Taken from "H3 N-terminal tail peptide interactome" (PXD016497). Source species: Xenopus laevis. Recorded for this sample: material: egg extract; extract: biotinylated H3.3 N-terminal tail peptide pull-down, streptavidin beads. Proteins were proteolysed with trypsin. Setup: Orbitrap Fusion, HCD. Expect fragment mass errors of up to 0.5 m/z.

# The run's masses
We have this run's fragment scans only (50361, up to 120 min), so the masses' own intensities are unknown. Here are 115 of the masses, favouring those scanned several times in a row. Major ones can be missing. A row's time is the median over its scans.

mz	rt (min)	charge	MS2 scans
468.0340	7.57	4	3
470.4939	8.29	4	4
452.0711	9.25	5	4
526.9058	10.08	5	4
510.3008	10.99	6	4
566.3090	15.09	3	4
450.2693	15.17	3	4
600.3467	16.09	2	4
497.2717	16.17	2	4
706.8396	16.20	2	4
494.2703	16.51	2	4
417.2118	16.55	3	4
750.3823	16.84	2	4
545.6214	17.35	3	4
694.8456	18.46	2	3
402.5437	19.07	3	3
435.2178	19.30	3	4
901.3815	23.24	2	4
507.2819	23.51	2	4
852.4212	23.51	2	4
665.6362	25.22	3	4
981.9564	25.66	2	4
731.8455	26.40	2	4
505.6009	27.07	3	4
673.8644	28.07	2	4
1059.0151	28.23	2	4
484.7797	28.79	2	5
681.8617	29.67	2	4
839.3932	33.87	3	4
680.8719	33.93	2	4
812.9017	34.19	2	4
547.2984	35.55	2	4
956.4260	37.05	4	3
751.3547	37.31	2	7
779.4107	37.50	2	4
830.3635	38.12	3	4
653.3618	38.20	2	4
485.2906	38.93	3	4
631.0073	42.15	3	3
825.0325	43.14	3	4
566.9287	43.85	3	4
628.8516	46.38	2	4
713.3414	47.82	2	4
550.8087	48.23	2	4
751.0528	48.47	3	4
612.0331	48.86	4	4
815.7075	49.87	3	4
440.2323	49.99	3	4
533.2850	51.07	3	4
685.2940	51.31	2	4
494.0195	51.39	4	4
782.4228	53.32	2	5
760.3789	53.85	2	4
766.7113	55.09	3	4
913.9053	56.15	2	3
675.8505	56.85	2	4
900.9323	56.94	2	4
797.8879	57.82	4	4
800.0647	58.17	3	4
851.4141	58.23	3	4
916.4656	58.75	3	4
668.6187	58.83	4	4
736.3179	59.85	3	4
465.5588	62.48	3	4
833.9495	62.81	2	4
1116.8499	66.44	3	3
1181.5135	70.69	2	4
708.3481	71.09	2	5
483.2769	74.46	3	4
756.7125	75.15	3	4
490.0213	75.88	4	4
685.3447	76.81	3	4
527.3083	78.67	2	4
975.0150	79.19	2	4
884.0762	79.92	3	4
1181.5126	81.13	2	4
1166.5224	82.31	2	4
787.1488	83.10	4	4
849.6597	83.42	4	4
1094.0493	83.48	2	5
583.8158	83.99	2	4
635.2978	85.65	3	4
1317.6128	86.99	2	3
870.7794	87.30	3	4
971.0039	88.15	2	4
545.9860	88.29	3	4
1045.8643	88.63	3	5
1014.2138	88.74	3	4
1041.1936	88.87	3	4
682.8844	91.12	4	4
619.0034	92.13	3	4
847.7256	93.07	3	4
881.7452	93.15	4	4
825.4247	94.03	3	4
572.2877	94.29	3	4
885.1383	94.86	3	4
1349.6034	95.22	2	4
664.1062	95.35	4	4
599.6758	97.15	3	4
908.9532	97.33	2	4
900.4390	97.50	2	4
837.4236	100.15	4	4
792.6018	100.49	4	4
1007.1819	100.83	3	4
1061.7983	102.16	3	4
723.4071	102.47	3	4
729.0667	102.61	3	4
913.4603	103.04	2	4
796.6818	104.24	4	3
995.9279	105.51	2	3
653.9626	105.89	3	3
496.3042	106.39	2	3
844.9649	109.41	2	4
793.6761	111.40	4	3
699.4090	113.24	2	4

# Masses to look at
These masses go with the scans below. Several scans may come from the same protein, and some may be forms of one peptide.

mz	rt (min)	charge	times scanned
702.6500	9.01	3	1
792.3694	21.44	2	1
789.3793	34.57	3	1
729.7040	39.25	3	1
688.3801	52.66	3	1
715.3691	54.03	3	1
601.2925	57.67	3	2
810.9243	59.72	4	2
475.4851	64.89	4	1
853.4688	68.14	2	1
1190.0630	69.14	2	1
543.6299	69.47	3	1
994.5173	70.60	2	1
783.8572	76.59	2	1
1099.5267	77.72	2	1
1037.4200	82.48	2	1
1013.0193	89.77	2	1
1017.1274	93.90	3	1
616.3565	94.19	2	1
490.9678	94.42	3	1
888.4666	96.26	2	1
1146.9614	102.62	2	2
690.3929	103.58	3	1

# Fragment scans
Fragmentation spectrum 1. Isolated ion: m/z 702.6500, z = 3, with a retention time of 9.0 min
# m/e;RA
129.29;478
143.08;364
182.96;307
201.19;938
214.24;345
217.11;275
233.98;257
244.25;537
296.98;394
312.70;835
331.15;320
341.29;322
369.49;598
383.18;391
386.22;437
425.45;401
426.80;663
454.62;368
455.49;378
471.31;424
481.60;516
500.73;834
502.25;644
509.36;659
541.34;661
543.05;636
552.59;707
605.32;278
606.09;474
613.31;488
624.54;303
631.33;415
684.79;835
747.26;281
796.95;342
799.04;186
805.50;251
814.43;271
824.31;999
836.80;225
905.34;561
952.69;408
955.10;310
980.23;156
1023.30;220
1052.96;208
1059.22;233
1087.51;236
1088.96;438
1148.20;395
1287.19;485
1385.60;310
Candidate: none found

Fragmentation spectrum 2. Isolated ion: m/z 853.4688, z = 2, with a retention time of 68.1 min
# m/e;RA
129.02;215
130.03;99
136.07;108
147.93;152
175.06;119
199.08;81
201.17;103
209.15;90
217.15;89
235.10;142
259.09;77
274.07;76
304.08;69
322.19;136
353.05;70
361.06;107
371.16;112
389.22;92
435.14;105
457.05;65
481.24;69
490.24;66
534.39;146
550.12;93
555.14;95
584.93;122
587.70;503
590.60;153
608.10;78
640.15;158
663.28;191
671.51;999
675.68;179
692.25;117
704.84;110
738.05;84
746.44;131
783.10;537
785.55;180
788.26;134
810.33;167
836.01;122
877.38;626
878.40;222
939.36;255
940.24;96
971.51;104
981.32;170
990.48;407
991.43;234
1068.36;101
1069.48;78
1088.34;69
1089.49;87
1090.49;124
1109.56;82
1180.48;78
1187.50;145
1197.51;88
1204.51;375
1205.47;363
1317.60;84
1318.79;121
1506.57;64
Candidate: ISSTIDVIGQTTTITR
Match probability: 99%
Next best: none in contention
Protein: Pre-mRNA 3'-end-processing factor FIP1 (fip1l1.S, A0A8J1LRH3)
Marked peaks: 175.06 y1 | 201.17 b2 | 259.09 y2-NH3 | 361.06 a4 | 371.16 b4-H2O or y3-H2O | 389.22 y3 or b4 | 490.24 y4 | 692.25 y6 | 877.38 y8 | 878.40 y8+i | 990.48 y9 | 991.43 y9+i | 1089.49 y10 | 1187.50 y11-NH3 | 1204.51 y11 | 1317.60 y12 or b13

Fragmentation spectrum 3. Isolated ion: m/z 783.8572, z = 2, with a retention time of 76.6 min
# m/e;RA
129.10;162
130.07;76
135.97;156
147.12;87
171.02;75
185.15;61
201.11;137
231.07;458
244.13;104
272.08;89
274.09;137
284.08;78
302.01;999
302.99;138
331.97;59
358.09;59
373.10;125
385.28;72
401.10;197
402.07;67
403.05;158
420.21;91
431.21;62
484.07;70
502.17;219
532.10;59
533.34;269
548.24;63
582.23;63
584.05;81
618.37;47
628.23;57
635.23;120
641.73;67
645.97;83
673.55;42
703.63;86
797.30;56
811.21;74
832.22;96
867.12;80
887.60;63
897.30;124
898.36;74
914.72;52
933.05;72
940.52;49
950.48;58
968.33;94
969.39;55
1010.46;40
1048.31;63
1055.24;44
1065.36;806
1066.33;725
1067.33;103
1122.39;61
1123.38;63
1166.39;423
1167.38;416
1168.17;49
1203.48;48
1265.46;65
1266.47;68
Candidate: unidentified

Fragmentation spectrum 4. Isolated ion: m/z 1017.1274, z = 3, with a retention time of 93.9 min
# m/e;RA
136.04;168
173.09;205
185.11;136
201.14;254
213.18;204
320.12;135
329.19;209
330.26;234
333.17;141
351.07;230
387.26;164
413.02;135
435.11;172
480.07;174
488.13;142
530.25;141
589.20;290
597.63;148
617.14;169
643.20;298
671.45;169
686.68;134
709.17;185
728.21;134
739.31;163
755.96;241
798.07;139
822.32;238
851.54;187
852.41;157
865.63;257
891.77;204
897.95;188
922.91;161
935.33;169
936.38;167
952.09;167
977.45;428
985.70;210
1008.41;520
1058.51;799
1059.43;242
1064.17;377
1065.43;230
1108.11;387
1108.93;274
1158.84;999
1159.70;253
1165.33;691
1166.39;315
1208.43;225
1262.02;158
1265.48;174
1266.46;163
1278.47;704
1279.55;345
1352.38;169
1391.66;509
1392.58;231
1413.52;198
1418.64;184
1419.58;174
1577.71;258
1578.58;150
Candidate: EAFGDDVTVTGIDAMNPSTREDFTEFGK
Match probability: 99%
Next best: none in contention
Protein: Eukaryotic translation initiation factor 3 subunit J (eif3j.L, A0A8J0URN2)
Marked peaks: 173.09 a2 | 201.14 b2 | 320.12 a3 | 330.26 b3-H2O | 333.17 y3-H2O | 351.07 y3 | 387.26 b4-H2O | 480.07 y4 | 728.21 y6 | 739.31 y20³⁺ | 865.63 y15²⁺ | 922.91 y16²⁺ | 1008.41 y18²⁺ | 1058.51 y19²⁺ | 1108.11 y20²⁺ | 1158.84 y21²⁺ | 1208.43 y22²⁺ | 1265.48 y23²⁺ | 1391.66 b14 | 1392.58 b14+i | 1413.52 y12

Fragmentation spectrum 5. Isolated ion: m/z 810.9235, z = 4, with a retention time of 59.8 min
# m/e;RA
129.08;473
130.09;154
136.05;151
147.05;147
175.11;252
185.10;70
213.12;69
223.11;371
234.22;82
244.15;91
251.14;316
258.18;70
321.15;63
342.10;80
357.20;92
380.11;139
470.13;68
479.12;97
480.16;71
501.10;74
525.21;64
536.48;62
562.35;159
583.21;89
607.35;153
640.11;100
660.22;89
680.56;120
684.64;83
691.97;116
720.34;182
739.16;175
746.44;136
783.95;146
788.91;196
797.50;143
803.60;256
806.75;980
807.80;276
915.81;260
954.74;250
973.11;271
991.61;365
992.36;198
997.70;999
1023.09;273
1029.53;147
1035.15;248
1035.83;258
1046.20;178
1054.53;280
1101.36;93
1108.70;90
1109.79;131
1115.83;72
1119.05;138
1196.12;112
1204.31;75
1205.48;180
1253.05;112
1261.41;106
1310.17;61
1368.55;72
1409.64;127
Candidate: no confident match

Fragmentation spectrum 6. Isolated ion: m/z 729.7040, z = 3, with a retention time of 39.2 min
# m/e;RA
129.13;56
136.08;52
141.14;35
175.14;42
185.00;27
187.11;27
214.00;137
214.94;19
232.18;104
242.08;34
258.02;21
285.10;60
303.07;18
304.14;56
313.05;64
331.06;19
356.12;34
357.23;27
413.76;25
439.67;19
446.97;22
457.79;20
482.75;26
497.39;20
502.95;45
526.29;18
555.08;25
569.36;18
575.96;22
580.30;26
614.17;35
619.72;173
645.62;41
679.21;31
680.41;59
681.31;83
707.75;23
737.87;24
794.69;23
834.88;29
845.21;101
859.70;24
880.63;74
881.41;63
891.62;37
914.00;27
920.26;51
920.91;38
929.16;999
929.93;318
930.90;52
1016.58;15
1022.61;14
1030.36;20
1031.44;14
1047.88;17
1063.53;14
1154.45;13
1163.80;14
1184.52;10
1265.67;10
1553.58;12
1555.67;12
Candidate: SGSVPATNLASGDRVVVSGEER
Match probability: 99%
Next best: none in contention
Protein: DNA replication ATP-dependent helicase/nuclease DNA2 (dna2, Q8QHA5)
Marked peaks: 175.14 y1 | 214.00 b3-H2O | 232.18 b3 | 304.14 y2 | 313.05 b4-H2O | 619.72 y18³⁺ | 645.62 y12²⁺ | 681.31 y13²⁺ | 794.69 y15²⁺ | 845.21 y16²⁺ | 929.16 y18²⁺

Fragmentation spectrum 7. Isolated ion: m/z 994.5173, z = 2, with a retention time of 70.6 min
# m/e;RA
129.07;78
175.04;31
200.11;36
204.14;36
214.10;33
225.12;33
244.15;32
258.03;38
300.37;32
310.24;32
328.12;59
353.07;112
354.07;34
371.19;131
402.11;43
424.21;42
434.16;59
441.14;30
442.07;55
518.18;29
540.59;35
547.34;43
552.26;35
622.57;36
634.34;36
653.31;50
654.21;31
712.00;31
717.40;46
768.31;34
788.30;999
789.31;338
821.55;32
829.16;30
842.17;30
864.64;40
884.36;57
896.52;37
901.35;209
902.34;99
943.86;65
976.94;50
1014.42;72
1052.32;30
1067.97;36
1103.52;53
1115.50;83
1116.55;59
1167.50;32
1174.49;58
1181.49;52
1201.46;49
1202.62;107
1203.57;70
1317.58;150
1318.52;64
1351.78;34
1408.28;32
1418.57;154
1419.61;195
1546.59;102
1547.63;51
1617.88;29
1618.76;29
Candidate: ELQAQTDSTLLPGSLSATR
Match probability: 99%
Next best: none in contention
Protein: a variant or close relative of non-specific serine/threonine protein kinase (csnk2a2.S, A0A1L8GF13)
Marked peaks: 175.04 y1 | 225.12 b2-H2O | 258.03 y2-H2O | 353.07 b3-H2O | 371.19 b3 | 424.21 b4-H2O | 434.16 y4 | 442.07 b4 | 547.34 y5 | 552.26 b5-H2O | 634.34 y6 | 653.31 b6-H2O | 768.31 b7-H2O | 788.30 y8 | 789.31 y8+i | 884.36 y9-NH3 | 901.35 y9 | 902.34 y9+i | 1014.42 y10 | 1115.50 y11 | 1116.55 y11+i | 1202.62 y12 | 1203.57 y12+i | 1317.58 y13 | 1318.52 y13+i | 1418.57 y14 | 1546.59 y15 | 1547.63 y15+i

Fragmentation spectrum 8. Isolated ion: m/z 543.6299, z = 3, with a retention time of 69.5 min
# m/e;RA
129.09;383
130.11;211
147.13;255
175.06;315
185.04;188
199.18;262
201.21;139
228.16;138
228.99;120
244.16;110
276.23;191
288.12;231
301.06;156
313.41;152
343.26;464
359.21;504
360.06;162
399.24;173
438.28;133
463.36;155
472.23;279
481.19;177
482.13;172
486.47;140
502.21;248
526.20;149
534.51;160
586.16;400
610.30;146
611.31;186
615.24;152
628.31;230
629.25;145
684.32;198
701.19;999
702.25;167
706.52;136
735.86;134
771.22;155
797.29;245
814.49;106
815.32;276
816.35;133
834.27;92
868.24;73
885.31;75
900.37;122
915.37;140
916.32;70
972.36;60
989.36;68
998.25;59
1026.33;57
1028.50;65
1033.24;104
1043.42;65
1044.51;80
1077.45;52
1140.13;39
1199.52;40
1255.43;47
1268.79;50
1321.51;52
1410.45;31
Candidate: GTGFHTLTLDNLALR
Match probability: 99%
Next best: none in contention
Protein: Selenoprotein O (selenoo.L, A0A8J0QH16)
Marked peaks: 175.06 y1 | 288.12 y2 | 301.06 b6²⁺ | 359.21 y3 | 360.06 y3+i | 472.23 y4 | 586.16 y5 | 684.32 y6-NH3 | 701.19 y6 | 702.25 y6+i | 735.86 y13²⁺ | 797.29 b8-H2O or y7-NH3 | 814.49 y7 | 815.32 b8 | 816.35 b8+i | 915.37 y8 | 916.32 y8+i | 1028.50 y9 | 1043.42 b10

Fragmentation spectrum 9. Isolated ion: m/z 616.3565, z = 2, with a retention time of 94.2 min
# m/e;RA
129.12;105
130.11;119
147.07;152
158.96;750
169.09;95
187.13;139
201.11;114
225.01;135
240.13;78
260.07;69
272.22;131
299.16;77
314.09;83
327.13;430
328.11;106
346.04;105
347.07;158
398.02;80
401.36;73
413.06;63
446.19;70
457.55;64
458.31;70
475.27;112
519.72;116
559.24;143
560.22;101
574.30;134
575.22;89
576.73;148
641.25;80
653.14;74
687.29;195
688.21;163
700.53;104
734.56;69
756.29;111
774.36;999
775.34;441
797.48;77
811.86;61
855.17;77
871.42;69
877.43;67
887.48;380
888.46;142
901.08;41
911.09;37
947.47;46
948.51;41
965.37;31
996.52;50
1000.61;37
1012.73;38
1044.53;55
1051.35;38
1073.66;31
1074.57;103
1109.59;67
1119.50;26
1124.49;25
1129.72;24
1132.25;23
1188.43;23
Candidate: GTWLSLVQSLK
Match probability: 99%
Next best: none in contention
Protein: Helicase SKI2W (skiv2l.L, A0A8J1LGY7)
Marked peaks: 129.12 y1-H2O | 147.07 y1 | 260.07 y2 | 327.13 b3-H2O | 347.07 y3 | 475.27 y4 | 574.30 y5 | 687.29 y6 | 756.29 y7-H2O | 774.36 y7 | 775.34 y7+i | 887.48 y8 | 888.46 y8+i | 1073.66 y9

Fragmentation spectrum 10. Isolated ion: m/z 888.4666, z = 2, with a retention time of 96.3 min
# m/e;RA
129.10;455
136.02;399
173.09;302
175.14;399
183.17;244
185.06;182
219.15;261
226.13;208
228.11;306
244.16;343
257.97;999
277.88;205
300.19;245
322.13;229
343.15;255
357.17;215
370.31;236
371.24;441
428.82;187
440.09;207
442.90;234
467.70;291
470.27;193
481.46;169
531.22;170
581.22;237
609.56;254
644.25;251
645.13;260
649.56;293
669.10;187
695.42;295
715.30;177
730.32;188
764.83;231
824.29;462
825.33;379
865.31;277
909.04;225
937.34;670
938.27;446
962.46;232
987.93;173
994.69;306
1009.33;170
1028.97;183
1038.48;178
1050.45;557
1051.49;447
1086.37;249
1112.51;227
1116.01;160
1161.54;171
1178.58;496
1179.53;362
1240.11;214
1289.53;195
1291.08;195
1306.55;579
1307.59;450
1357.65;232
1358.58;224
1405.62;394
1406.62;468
Candidate: GEAIVQQLIENSATFR
Match probability: 99%
Next best: none in contention
Protein: tRNA (adenine(58)-N(1))-methyltransferase non-catalytic subunit TRM6 (trmt6.L, Q32NK4)
Marked peaks: 175.14 y1 | 257.97 b3 | 322.13 y2 | 343.15 a4 | 371.24 b4 | 470.27 b5 | 581.22 y5 or b6-NH3 | 824.29 y7 | 937.34 y8 | 938.27 y8+i | 1050.45 y9 | 1051.49 y9+i | 1161.54 y10-NH3 | 1178.58 y10 | 1179.53 y10+i | 1289.53 y11-NH3 | 1306.55 y11 | 1307.59 y11+i | 1405.62 y12

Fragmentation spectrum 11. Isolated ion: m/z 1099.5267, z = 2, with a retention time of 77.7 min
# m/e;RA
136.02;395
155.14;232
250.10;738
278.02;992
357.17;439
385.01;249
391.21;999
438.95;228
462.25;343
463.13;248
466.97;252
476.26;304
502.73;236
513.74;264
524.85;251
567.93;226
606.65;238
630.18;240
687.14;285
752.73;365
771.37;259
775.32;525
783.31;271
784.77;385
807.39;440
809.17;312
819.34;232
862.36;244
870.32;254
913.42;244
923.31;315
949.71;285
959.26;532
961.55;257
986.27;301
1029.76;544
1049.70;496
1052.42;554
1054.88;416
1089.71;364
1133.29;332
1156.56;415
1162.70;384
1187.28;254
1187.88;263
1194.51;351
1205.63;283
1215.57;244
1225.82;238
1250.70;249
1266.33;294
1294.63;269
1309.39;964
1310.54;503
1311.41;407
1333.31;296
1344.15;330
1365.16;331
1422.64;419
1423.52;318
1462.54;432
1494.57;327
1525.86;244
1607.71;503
Candidate: NYIAQNAIDAAENGEFTEVK via the M+1 peak
Match probability: 99%
Next best: none in contention
Protein: Selenoprotein O (selenoo.L, A0A8J0QH16)
Marked peaks: 136.02 Imm-Y | 250.10 a2 | 278.02 b2 | 391.21 b3 | 462.25 b4 | 476.26 y4 | 687.14 b6-NH3 | 775.32 b7 | 870.32 b8-H2O | 923.31 y8 | 1052.42 y9 | 1089.71 p-H2O²⁺ | 1194.51 y11 | 1309.39 y12 | 1310.54 y12+i | 1422.64 y13 | 1423.52 y13+i | 1607.71 y15

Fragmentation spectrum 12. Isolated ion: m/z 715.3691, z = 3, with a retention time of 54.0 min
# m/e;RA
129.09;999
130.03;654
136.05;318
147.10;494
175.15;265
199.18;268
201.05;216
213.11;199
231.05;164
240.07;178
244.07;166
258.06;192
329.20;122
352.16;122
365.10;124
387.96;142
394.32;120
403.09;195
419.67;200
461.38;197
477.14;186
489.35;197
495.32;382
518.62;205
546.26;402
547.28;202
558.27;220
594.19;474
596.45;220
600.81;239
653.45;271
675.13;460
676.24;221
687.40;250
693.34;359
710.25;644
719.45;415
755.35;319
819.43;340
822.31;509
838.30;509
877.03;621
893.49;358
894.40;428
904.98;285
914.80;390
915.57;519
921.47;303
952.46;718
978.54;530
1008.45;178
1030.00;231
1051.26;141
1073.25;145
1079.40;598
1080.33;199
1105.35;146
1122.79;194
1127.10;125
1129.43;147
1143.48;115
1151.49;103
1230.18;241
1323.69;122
Candidate: DELHVVEAEGINYEGKTIK
Match probability: 99%
Next best: none in contention
Protein: Nucleophosmin (npm1, P07222)
Marked peaks: 129.09 y1-H2O | 136.05 Imm-Y | 147.10 y1 | 419.67 y7²⁺ | 477.14 b4-H2O or y8²⁺ | 489.35 y4 | 495.32 b4 | 546.26 y5 | 594.19 b5 | 596.45 y16³⁺ or b11²⁺ | 675.13 y6 | 676.24 y6+i | 693.34 b6 | 819.43 b15-H2O²⁺ | 822.31 b7 | 838.30 y7 | 893.49 b8 | 894.40 y16²⁺ | 952.46 y8 | 1079.40 b10 | 1080.33 b10+i

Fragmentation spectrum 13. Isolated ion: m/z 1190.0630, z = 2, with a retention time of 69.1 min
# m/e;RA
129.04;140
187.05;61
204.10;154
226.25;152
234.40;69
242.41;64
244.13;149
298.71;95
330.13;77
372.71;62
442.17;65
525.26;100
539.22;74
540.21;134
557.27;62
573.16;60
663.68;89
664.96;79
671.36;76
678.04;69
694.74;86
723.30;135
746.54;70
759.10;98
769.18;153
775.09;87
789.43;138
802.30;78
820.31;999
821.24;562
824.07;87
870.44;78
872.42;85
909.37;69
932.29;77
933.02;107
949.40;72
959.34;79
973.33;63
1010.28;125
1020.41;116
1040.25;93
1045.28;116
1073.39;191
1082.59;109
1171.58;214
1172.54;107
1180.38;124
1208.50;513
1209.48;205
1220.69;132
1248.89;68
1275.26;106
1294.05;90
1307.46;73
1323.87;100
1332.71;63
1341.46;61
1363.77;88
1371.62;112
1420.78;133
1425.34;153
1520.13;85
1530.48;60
Candidate: LSDSPEQDSLVSTAEPPSFSASK
Match probability: 90%
Next best: none in contention
Protein: U5 small nuclear ribonucleoprotein TSSC4 (XELAEV_18024349mg, A0A974HKU2)
Marked peaks: 129.04 y1-H2O | 539.22 y5 | 723.30 y7 | 802.30 y8-H2O | 820.31 y8 | 821.24 y8+i | 872.42 b8 | 932.29 y9-NH3 | 949.40 y9 | 959.34 b9 | 1020.41 y10 | 1171.58 b11 | 1172.54 b11+i | 1208.50 y12 | 1209.48 y12+i | 1307.46 y13 | 1341.46 b13-H2O | 1420.78 y14

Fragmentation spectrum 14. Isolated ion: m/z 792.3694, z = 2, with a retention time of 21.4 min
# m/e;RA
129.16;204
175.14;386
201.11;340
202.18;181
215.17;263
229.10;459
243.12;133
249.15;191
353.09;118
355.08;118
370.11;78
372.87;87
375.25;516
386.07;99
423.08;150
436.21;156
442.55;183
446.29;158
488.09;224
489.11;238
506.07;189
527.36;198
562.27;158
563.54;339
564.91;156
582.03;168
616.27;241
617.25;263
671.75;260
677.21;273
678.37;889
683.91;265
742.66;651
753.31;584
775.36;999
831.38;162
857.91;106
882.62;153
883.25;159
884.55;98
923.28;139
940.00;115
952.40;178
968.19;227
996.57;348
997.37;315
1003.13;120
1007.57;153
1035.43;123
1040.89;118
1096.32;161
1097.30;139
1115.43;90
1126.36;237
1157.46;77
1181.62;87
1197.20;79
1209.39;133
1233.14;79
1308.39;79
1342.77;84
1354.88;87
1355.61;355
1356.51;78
Candidate: VEDDENEHQLSLR
Match probability: 99%
Next best: none in contention
Protein: Nucleophosmin (npm1, P07222)
Marked peaks: 175.14 y1 | 201.11 a2 | 229.10 b2 | 375.25 y3 | 488.09 y4 | 563.54 y9²⁺ | 616.27 y5 | 678.37 y11²⁺ | 742.66 y12²⁺ | 753.31 y6 | 831.38 b7 | 882.62 y7 | 968.19 b8 | 996.57 y8 | 1096.32 b9 | 1097.30 b9+i | 1209.39 b10 | 1355.61 y11 | 1356.51 y11+i

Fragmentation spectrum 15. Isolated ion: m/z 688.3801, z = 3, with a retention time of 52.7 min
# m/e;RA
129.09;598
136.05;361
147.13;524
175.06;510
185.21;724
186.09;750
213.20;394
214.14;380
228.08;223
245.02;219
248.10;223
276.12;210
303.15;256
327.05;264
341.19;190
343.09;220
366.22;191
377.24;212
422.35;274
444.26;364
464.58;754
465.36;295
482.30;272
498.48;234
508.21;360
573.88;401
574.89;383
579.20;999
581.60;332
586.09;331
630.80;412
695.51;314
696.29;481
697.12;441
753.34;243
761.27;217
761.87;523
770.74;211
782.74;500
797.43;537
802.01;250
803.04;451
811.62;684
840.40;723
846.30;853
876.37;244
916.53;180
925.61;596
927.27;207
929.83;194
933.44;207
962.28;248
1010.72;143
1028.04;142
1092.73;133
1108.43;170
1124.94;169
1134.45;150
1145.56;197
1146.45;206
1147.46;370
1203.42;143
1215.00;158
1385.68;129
Candidate: NVEVVHIDIADRNQVLTK
Match probability: 95%
Next best: none in contention
Protein: Phosphatidylinositol transfer protein alpha isoform (pitpna.S, A0A974DGB6)
Marked peaks: 129.09 y1-H2O | 147.13 y1 | 186.09 a2 | 248.10 y2 | 343.09 b3 | 579.20 y10²⁺ | 761.87 y13²⁺ | 811.62 y14²⁺ | 916.53 y16-H2O²⁺ | 925.61 y16²⁺ | 1385.68 y12

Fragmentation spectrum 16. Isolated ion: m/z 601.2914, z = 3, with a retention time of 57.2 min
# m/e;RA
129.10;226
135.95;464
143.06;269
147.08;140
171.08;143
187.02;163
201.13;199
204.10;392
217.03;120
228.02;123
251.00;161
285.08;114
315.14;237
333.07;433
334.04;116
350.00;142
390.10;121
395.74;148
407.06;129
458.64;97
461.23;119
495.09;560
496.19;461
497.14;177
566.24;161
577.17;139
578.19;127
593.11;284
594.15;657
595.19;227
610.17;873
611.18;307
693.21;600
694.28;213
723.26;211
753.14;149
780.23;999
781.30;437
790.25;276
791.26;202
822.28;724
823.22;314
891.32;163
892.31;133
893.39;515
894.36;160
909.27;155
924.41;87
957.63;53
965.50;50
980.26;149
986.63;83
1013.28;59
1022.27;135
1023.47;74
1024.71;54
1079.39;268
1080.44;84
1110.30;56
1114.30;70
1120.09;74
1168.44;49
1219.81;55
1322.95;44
Compared with scan 12, this peptide measures about 342.23 Da lighter. The peaks in common include that scan's b4, b5, b6, b7, b8, b10 and y1. Moved by the same mass: that scan's y5 to 204.10 (y2 here), y6 to 333.07 (y3 here), y8 to 610.17 (y5 here).
Candidate: DELHVVEAEGINYEGK
Match probability: 99%
Next best: none in contention
Protein: Nucleophosmin (npm1, P07222)
Marked peaks: 135.95 Imm-Y | 147.08 y1 | 187.02 y2-NH3 | 204.10 y2 | 217.03 a2 | 315.14 y3-H2O | 333.07 y3 | 495.09 b4 | 593.11 y5-NH3 | 594.15 b5 | 595.19 b5+i | 610.17 y5 | 611.18 y5+i | 693.21 b6 | 694.28 b6+i | 723.26 y6 | 780.23 y7 | 781.30 y7+i | 822.28 b7 | 823.22 b7+i | 891.32 y8-H2O | 893.39 b8 | 894.36 b8+i | 909.27 y8 | 980.26 y9 | 1022.27 b9 | 1023.47 b9+i | 1079.39 b10 | 1080.44 b10+i

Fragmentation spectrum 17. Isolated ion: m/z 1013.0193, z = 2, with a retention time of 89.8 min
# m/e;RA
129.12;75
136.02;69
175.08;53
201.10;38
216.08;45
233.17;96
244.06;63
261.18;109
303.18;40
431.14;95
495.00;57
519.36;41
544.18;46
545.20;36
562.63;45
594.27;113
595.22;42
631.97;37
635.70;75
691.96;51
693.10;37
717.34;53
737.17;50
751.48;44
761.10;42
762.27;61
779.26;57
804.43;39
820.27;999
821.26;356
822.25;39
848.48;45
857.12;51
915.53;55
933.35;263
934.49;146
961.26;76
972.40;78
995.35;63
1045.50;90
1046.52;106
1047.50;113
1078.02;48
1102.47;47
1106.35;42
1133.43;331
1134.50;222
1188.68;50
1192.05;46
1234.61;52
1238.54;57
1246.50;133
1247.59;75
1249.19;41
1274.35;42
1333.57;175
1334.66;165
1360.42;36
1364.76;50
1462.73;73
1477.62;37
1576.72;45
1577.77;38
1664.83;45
Candidate: FLTSDQSLSLLPEYQQR
Match probability: 99%
Next best: none in contention
Protein: Helicase SKI2W (skiv2l.L, A0A8J1LGY7)
Marked peaks: 136.02 Imm-Y | 175.08 y1 | 233.17 a2 | 244.06 b2-NH3 | 261.18 b2 | 303.18 y2 | 431.14 y3 or b4-H2O | 594.27 y4 | 595.22 y4+i | 761.10 b7-H2O | 762.27 b7-NH3 | 779.26 b7 | 820.27 y6 | 821.26 y6+i | 933.35 y7 | 934.49 y7+i | 961.26 b9-H2O | 1046.52 y8 | 1133.43 y9 | 1134.50 y9+i | 1246.50 y10 | 1247.59 y10+i | 1333.57 y11 | 1334.66 y11+i

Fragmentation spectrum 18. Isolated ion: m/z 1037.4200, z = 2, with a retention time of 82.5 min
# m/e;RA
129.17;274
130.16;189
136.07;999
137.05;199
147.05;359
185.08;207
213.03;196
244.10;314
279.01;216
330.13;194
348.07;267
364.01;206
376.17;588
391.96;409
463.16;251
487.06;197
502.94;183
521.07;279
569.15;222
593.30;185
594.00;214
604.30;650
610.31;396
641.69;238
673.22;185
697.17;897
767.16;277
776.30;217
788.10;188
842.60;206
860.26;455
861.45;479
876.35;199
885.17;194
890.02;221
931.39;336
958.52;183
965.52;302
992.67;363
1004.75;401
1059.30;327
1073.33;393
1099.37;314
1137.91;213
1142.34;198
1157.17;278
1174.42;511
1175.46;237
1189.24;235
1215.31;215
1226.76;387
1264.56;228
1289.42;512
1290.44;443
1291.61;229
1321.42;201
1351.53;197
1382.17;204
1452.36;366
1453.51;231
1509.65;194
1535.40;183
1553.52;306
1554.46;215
Candidate: [+42.0106]-ADYETYDDQAYSSFGGSR
Match probability: 99%
Next best: none in contention
Protein: Eukaryotic translation initiation factor 4H (eif4h.S, Q6PAA5)
Marked peaks: 136.07 Imm-Y | 364.01 a3 | 376.17 y4 | 391.96 b3 | 502.94 b4-H2O | 521.07 b4 | 593.30 y6-NH3 | 594.00 a5 | 610.31 y6 | 697.17 y7 | 767.16 b6-H2O | 860.26 y8 | 931.39 y9 | 1059.30 y10 | 1174.42 y11 | 1175.46 y11+i | 1289.42 y12 | 1290.44 y12+i | 1452.36 y13 | 1453.51 y13+i | 1553.52 y14 | 1554.46 y14+i

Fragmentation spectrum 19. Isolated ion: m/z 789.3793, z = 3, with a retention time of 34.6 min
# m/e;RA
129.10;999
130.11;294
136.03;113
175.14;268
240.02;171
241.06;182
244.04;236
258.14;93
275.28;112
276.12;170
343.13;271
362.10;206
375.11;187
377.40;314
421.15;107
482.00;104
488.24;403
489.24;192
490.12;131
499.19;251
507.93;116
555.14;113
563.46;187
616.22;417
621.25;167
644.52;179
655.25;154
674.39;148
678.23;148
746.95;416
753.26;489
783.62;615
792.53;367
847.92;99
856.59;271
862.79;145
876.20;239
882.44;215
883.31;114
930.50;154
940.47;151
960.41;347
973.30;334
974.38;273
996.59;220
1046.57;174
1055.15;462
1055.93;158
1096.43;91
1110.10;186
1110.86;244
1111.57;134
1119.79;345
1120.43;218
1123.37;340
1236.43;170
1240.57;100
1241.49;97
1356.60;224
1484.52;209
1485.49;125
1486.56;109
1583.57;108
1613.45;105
Relative to scan 14, this peptide measures about 782.39 Da heavier. Recurring here: scan 14's y1, y3, y4, y5, y6, y9²⁺ and y11²⁺.
Candidate: KEYSFKVEDDENEHQLSLR
Match probability: 99%
Next best: none in contention
Protein: Nucleophosmin (npm1, P07222)
Marked peaks: 136.03 Imm-Y | 175.14 y1 | 240.02 b2-H2O | 241.06 b2-NH3 | 258.14 b2 | 375.11 y3 | 377.40 y6²⁺ | 421.15 b3 | 488.24 y4 | 563.46 y9²⁺ | 616.22 y5 | 621.25 b10²⁺ or y10²⁺ | 655.25 b5 | 678.23 y11²⁺ | 746.95 y18³⁺ | 753.26 y6 | 792.53 y13²⁺ | 856.59 y14²⁺ | 876.20 b14²⁺ | 882.44 y7 or b7 | 973.30 y16²⁺ | 996.59 y8 or b16²⁺ | 1055.15 y17²⁺ | 1096.43 b18²⁺ | 1119.79 y18²⁺ | 1240.57 y10 | 1484.52 y12 or b12 | 1583.57 y13

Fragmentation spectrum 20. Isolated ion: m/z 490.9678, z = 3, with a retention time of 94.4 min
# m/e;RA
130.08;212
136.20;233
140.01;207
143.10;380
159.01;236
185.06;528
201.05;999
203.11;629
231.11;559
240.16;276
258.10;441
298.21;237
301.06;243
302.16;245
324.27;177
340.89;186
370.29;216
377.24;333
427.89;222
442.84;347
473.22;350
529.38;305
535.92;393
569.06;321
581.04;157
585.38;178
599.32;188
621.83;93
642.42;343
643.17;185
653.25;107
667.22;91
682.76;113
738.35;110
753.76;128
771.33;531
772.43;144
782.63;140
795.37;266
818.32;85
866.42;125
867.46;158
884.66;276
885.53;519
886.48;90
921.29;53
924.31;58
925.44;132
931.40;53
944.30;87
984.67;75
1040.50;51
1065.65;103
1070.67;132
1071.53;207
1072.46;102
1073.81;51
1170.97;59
Candidate: TEAVSVLELLLRK
Match probability: 99%
Next best: none in contention
Protein: LOC100037132 protein (ecpas.L, A2RV60)
Marked peaks: 130.08 y1-NH3 | 203.11 a2 | 231.11 b2 | 258.10 y6³⁺ | 302.16 b3 | 442.84 y7²⁺ | 529.38 y4 | 535.92 y9²⁺ | 642.42 y5 | 884.66 y7 | 1070.67 y9

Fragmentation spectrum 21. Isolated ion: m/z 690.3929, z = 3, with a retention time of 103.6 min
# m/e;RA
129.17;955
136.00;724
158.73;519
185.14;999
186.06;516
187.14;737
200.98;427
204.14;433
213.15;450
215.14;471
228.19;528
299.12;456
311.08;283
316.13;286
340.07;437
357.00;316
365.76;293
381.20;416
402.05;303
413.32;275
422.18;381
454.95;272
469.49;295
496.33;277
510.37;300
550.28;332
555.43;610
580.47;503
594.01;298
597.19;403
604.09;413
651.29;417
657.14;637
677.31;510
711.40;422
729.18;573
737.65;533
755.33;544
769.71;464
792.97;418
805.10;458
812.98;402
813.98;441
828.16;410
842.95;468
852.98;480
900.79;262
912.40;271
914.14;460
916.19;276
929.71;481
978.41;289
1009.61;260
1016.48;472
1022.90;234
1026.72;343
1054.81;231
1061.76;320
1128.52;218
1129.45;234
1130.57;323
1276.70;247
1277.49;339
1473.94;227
Candidate: IVGVNNPVFLLDEVDKLGK
Match probability: 99%
Next best: none in contention
Protein: Lon protease homolog 2, peroxisomal (lonp2, Q2TAF8)
Marked peaks: 129.17 y1-H2O | 185.14 a2 | 204.14 y2 | 213.15 b2 | 597.19 b6 | 755.33 b14²⁺ | 812.98 b15²⁺ | 900.79 y16²⁺ | 978.41 y18²⁺ | 1016.48 y9 | 1129.45 y10 | 1276.70 y11

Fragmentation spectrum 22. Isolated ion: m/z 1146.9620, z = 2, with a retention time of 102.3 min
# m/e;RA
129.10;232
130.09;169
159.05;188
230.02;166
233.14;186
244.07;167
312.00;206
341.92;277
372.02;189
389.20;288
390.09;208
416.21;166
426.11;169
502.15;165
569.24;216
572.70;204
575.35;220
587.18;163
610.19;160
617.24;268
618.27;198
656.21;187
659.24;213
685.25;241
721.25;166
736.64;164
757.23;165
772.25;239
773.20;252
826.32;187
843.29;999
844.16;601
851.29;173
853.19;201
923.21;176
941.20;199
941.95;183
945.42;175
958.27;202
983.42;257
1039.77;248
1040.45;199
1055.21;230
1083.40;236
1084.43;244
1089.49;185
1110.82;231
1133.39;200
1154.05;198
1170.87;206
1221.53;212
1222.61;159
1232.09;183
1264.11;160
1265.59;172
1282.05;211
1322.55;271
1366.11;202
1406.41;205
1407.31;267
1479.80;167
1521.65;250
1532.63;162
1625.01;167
Candidate: [+42.0106]-AENDNWDADDFDPEDLNQK
Match probability: 90%
Next best: none in contention
Protein: Eukaryotic translation initiation factor 3 subunit J (eif3j.L, A0A8J0URN2)
Marked peaks: 129.10 y1-H2O | 159.05 Imm-W | 389.20 y3 | 502.15 y4 | 569.24 b5-NH3 | 617.24 y5 | 772.25 b6 | 826.32 y7-NH3 | 843.29 y7 | 844.16 y7+i | 941.20 b8-NH3 | 958.27 b8 | 1521.65 y13

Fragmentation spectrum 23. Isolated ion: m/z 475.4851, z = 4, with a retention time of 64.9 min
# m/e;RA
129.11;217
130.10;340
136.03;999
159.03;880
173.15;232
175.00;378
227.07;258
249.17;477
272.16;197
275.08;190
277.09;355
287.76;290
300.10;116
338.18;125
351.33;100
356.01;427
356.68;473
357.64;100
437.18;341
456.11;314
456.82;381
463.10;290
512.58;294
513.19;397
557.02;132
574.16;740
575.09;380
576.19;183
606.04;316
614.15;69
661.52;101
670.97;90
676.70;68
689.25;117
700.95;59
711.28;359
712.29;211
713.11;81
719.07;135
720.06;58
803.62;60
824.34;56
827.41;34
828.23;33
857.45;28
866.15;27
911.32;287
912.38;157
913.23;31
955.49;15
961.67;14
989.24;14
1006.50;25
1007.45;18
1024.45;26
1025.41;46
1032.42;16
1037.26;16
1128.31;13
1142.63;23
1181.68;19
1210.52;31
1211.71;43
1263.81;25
Candidate: YLADPEWLSIHHFDR
Match probability: 99%
Next best: none in contention
Protein: Helicase SKI2W (skiv2l.L, A0A8J1LGY7)
Marked peaks: 136.03 Imm-Y | 159.03 Imm-W | 175.00 y1 | 249.17 a2 | 277.09 b2 | 287.76 y4²⁺ | 356.01 y5²⁺ | 437.18 y3 | 456.11 y7²⁺ | 463.10 b4 | 513.19 y8²⁺ | 574.16 y4 | 606.04 y9²⁺ | 689.25 b6 | 711.28 y5 | 712.29 y5+i | 719.07 y11²⁺ | 824.34 y6 | 911.32 y7 | 912.38 y7+i | 1006.50 y8-H2O | 1007.45 y8-H2O+i | 1024.45 y8 | 1210.52 y9

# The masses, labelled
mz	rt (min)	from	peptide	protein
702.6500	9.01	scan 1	unlabelled	-
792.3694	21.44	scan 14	VEDDENEHQLSLR	npm1
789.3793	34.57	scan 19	KEYSFKVEDDENEHQLSLR	npm1
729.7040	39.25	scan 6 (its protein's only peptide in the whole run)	SGSVPATNLASGDRVVVSGEER	dna2 (rests on one peptide)
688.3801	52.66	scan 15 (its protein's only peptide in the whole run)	NVEVVHIDIADRNQVLTK	pitpna.S (rests on one peptide)
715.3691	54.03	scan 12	DELHVVEAEGINYEGKTIK	npm1
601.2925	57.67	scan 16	DELHVVEAEGINYEGK	npm1
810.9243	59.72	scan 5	unlabelled	-
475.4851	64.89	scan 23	YLADPEWLSIHHFDR	skiv2l.L
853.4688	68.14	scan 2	ISSTIDVIGQTTTITR	fip1l1.S
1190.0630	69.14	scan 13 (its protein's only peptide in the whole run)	LSDSPEQDSLVSTAEPPSFSASK	U5 small nuclear ribonucleoprotein TSSC4 (A0A974HKU2) (rests on one peptide)
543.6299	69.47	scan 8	GTGFHTLTLDNLALR	selenoo.L
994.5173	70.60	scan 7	ELQAQTDSTLLPGSLSATR	a variant or close relative of csnk2a2.S
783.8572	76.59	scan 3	unlabelled	-
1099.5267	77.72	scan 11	NYIAQNAIDAAENGEFTEVK via the M+1 peak	selenoo.L
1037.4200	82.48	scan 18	[+42.0106]-ADYETYDDQAYSSFGGSR	eif4h.S
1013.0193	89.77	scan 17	FLTSDQSLSLLPEYQQR	skiv2l.L
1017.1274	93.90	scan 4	EAFGDDVTVTGIDAMNPSTREDFTEFGK	eif3j.L
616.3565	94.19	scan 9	GTWLSLVQSLK	skiv2l.L
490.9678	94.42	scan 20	TEAVSVLELLLRK	ecpas.L
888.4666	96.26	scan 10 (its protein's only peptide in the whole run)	GEAIVQQLIENSATFR	trmt6.L (rests on one peptide)
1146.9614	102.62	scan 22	[+42.0106]-AENDNWDADDFDPEDLNQK	eif3j.L
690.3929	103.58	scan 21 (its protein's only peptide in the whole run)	IVGVNNPVFLLDEVDKLGK	lonp2 (rests on one peptide)

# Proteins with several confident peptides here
- Scans 4 and 22: 2 peptides of Eukaryotic translation initiation factor 3 subunit J (eif3j.L, A0A8J0URN2). These scans cover residues 2-20 and 133-160 of its 258 residues.
- Scans 8 and 11: 2 peptides of Selenoprotein O (selenoo.L, A0A8J0QH16). These scans cover residues 55-69 and 606-625 of its 684 residues.
- Scans 9, 17 and 23: 3 peptides of Helicase SKI2W (skiv2l.L, A0A8J1LGY7). These scans cover residues 65-79, 552-562 and 1045-1061 of its 1249 residues.
- Scans 12, 14, 16 and 19: 4 peptides of Nucleophosmin (npm1, P07222). These scans cover residues 29-47 and 57-75 of its 299 residues.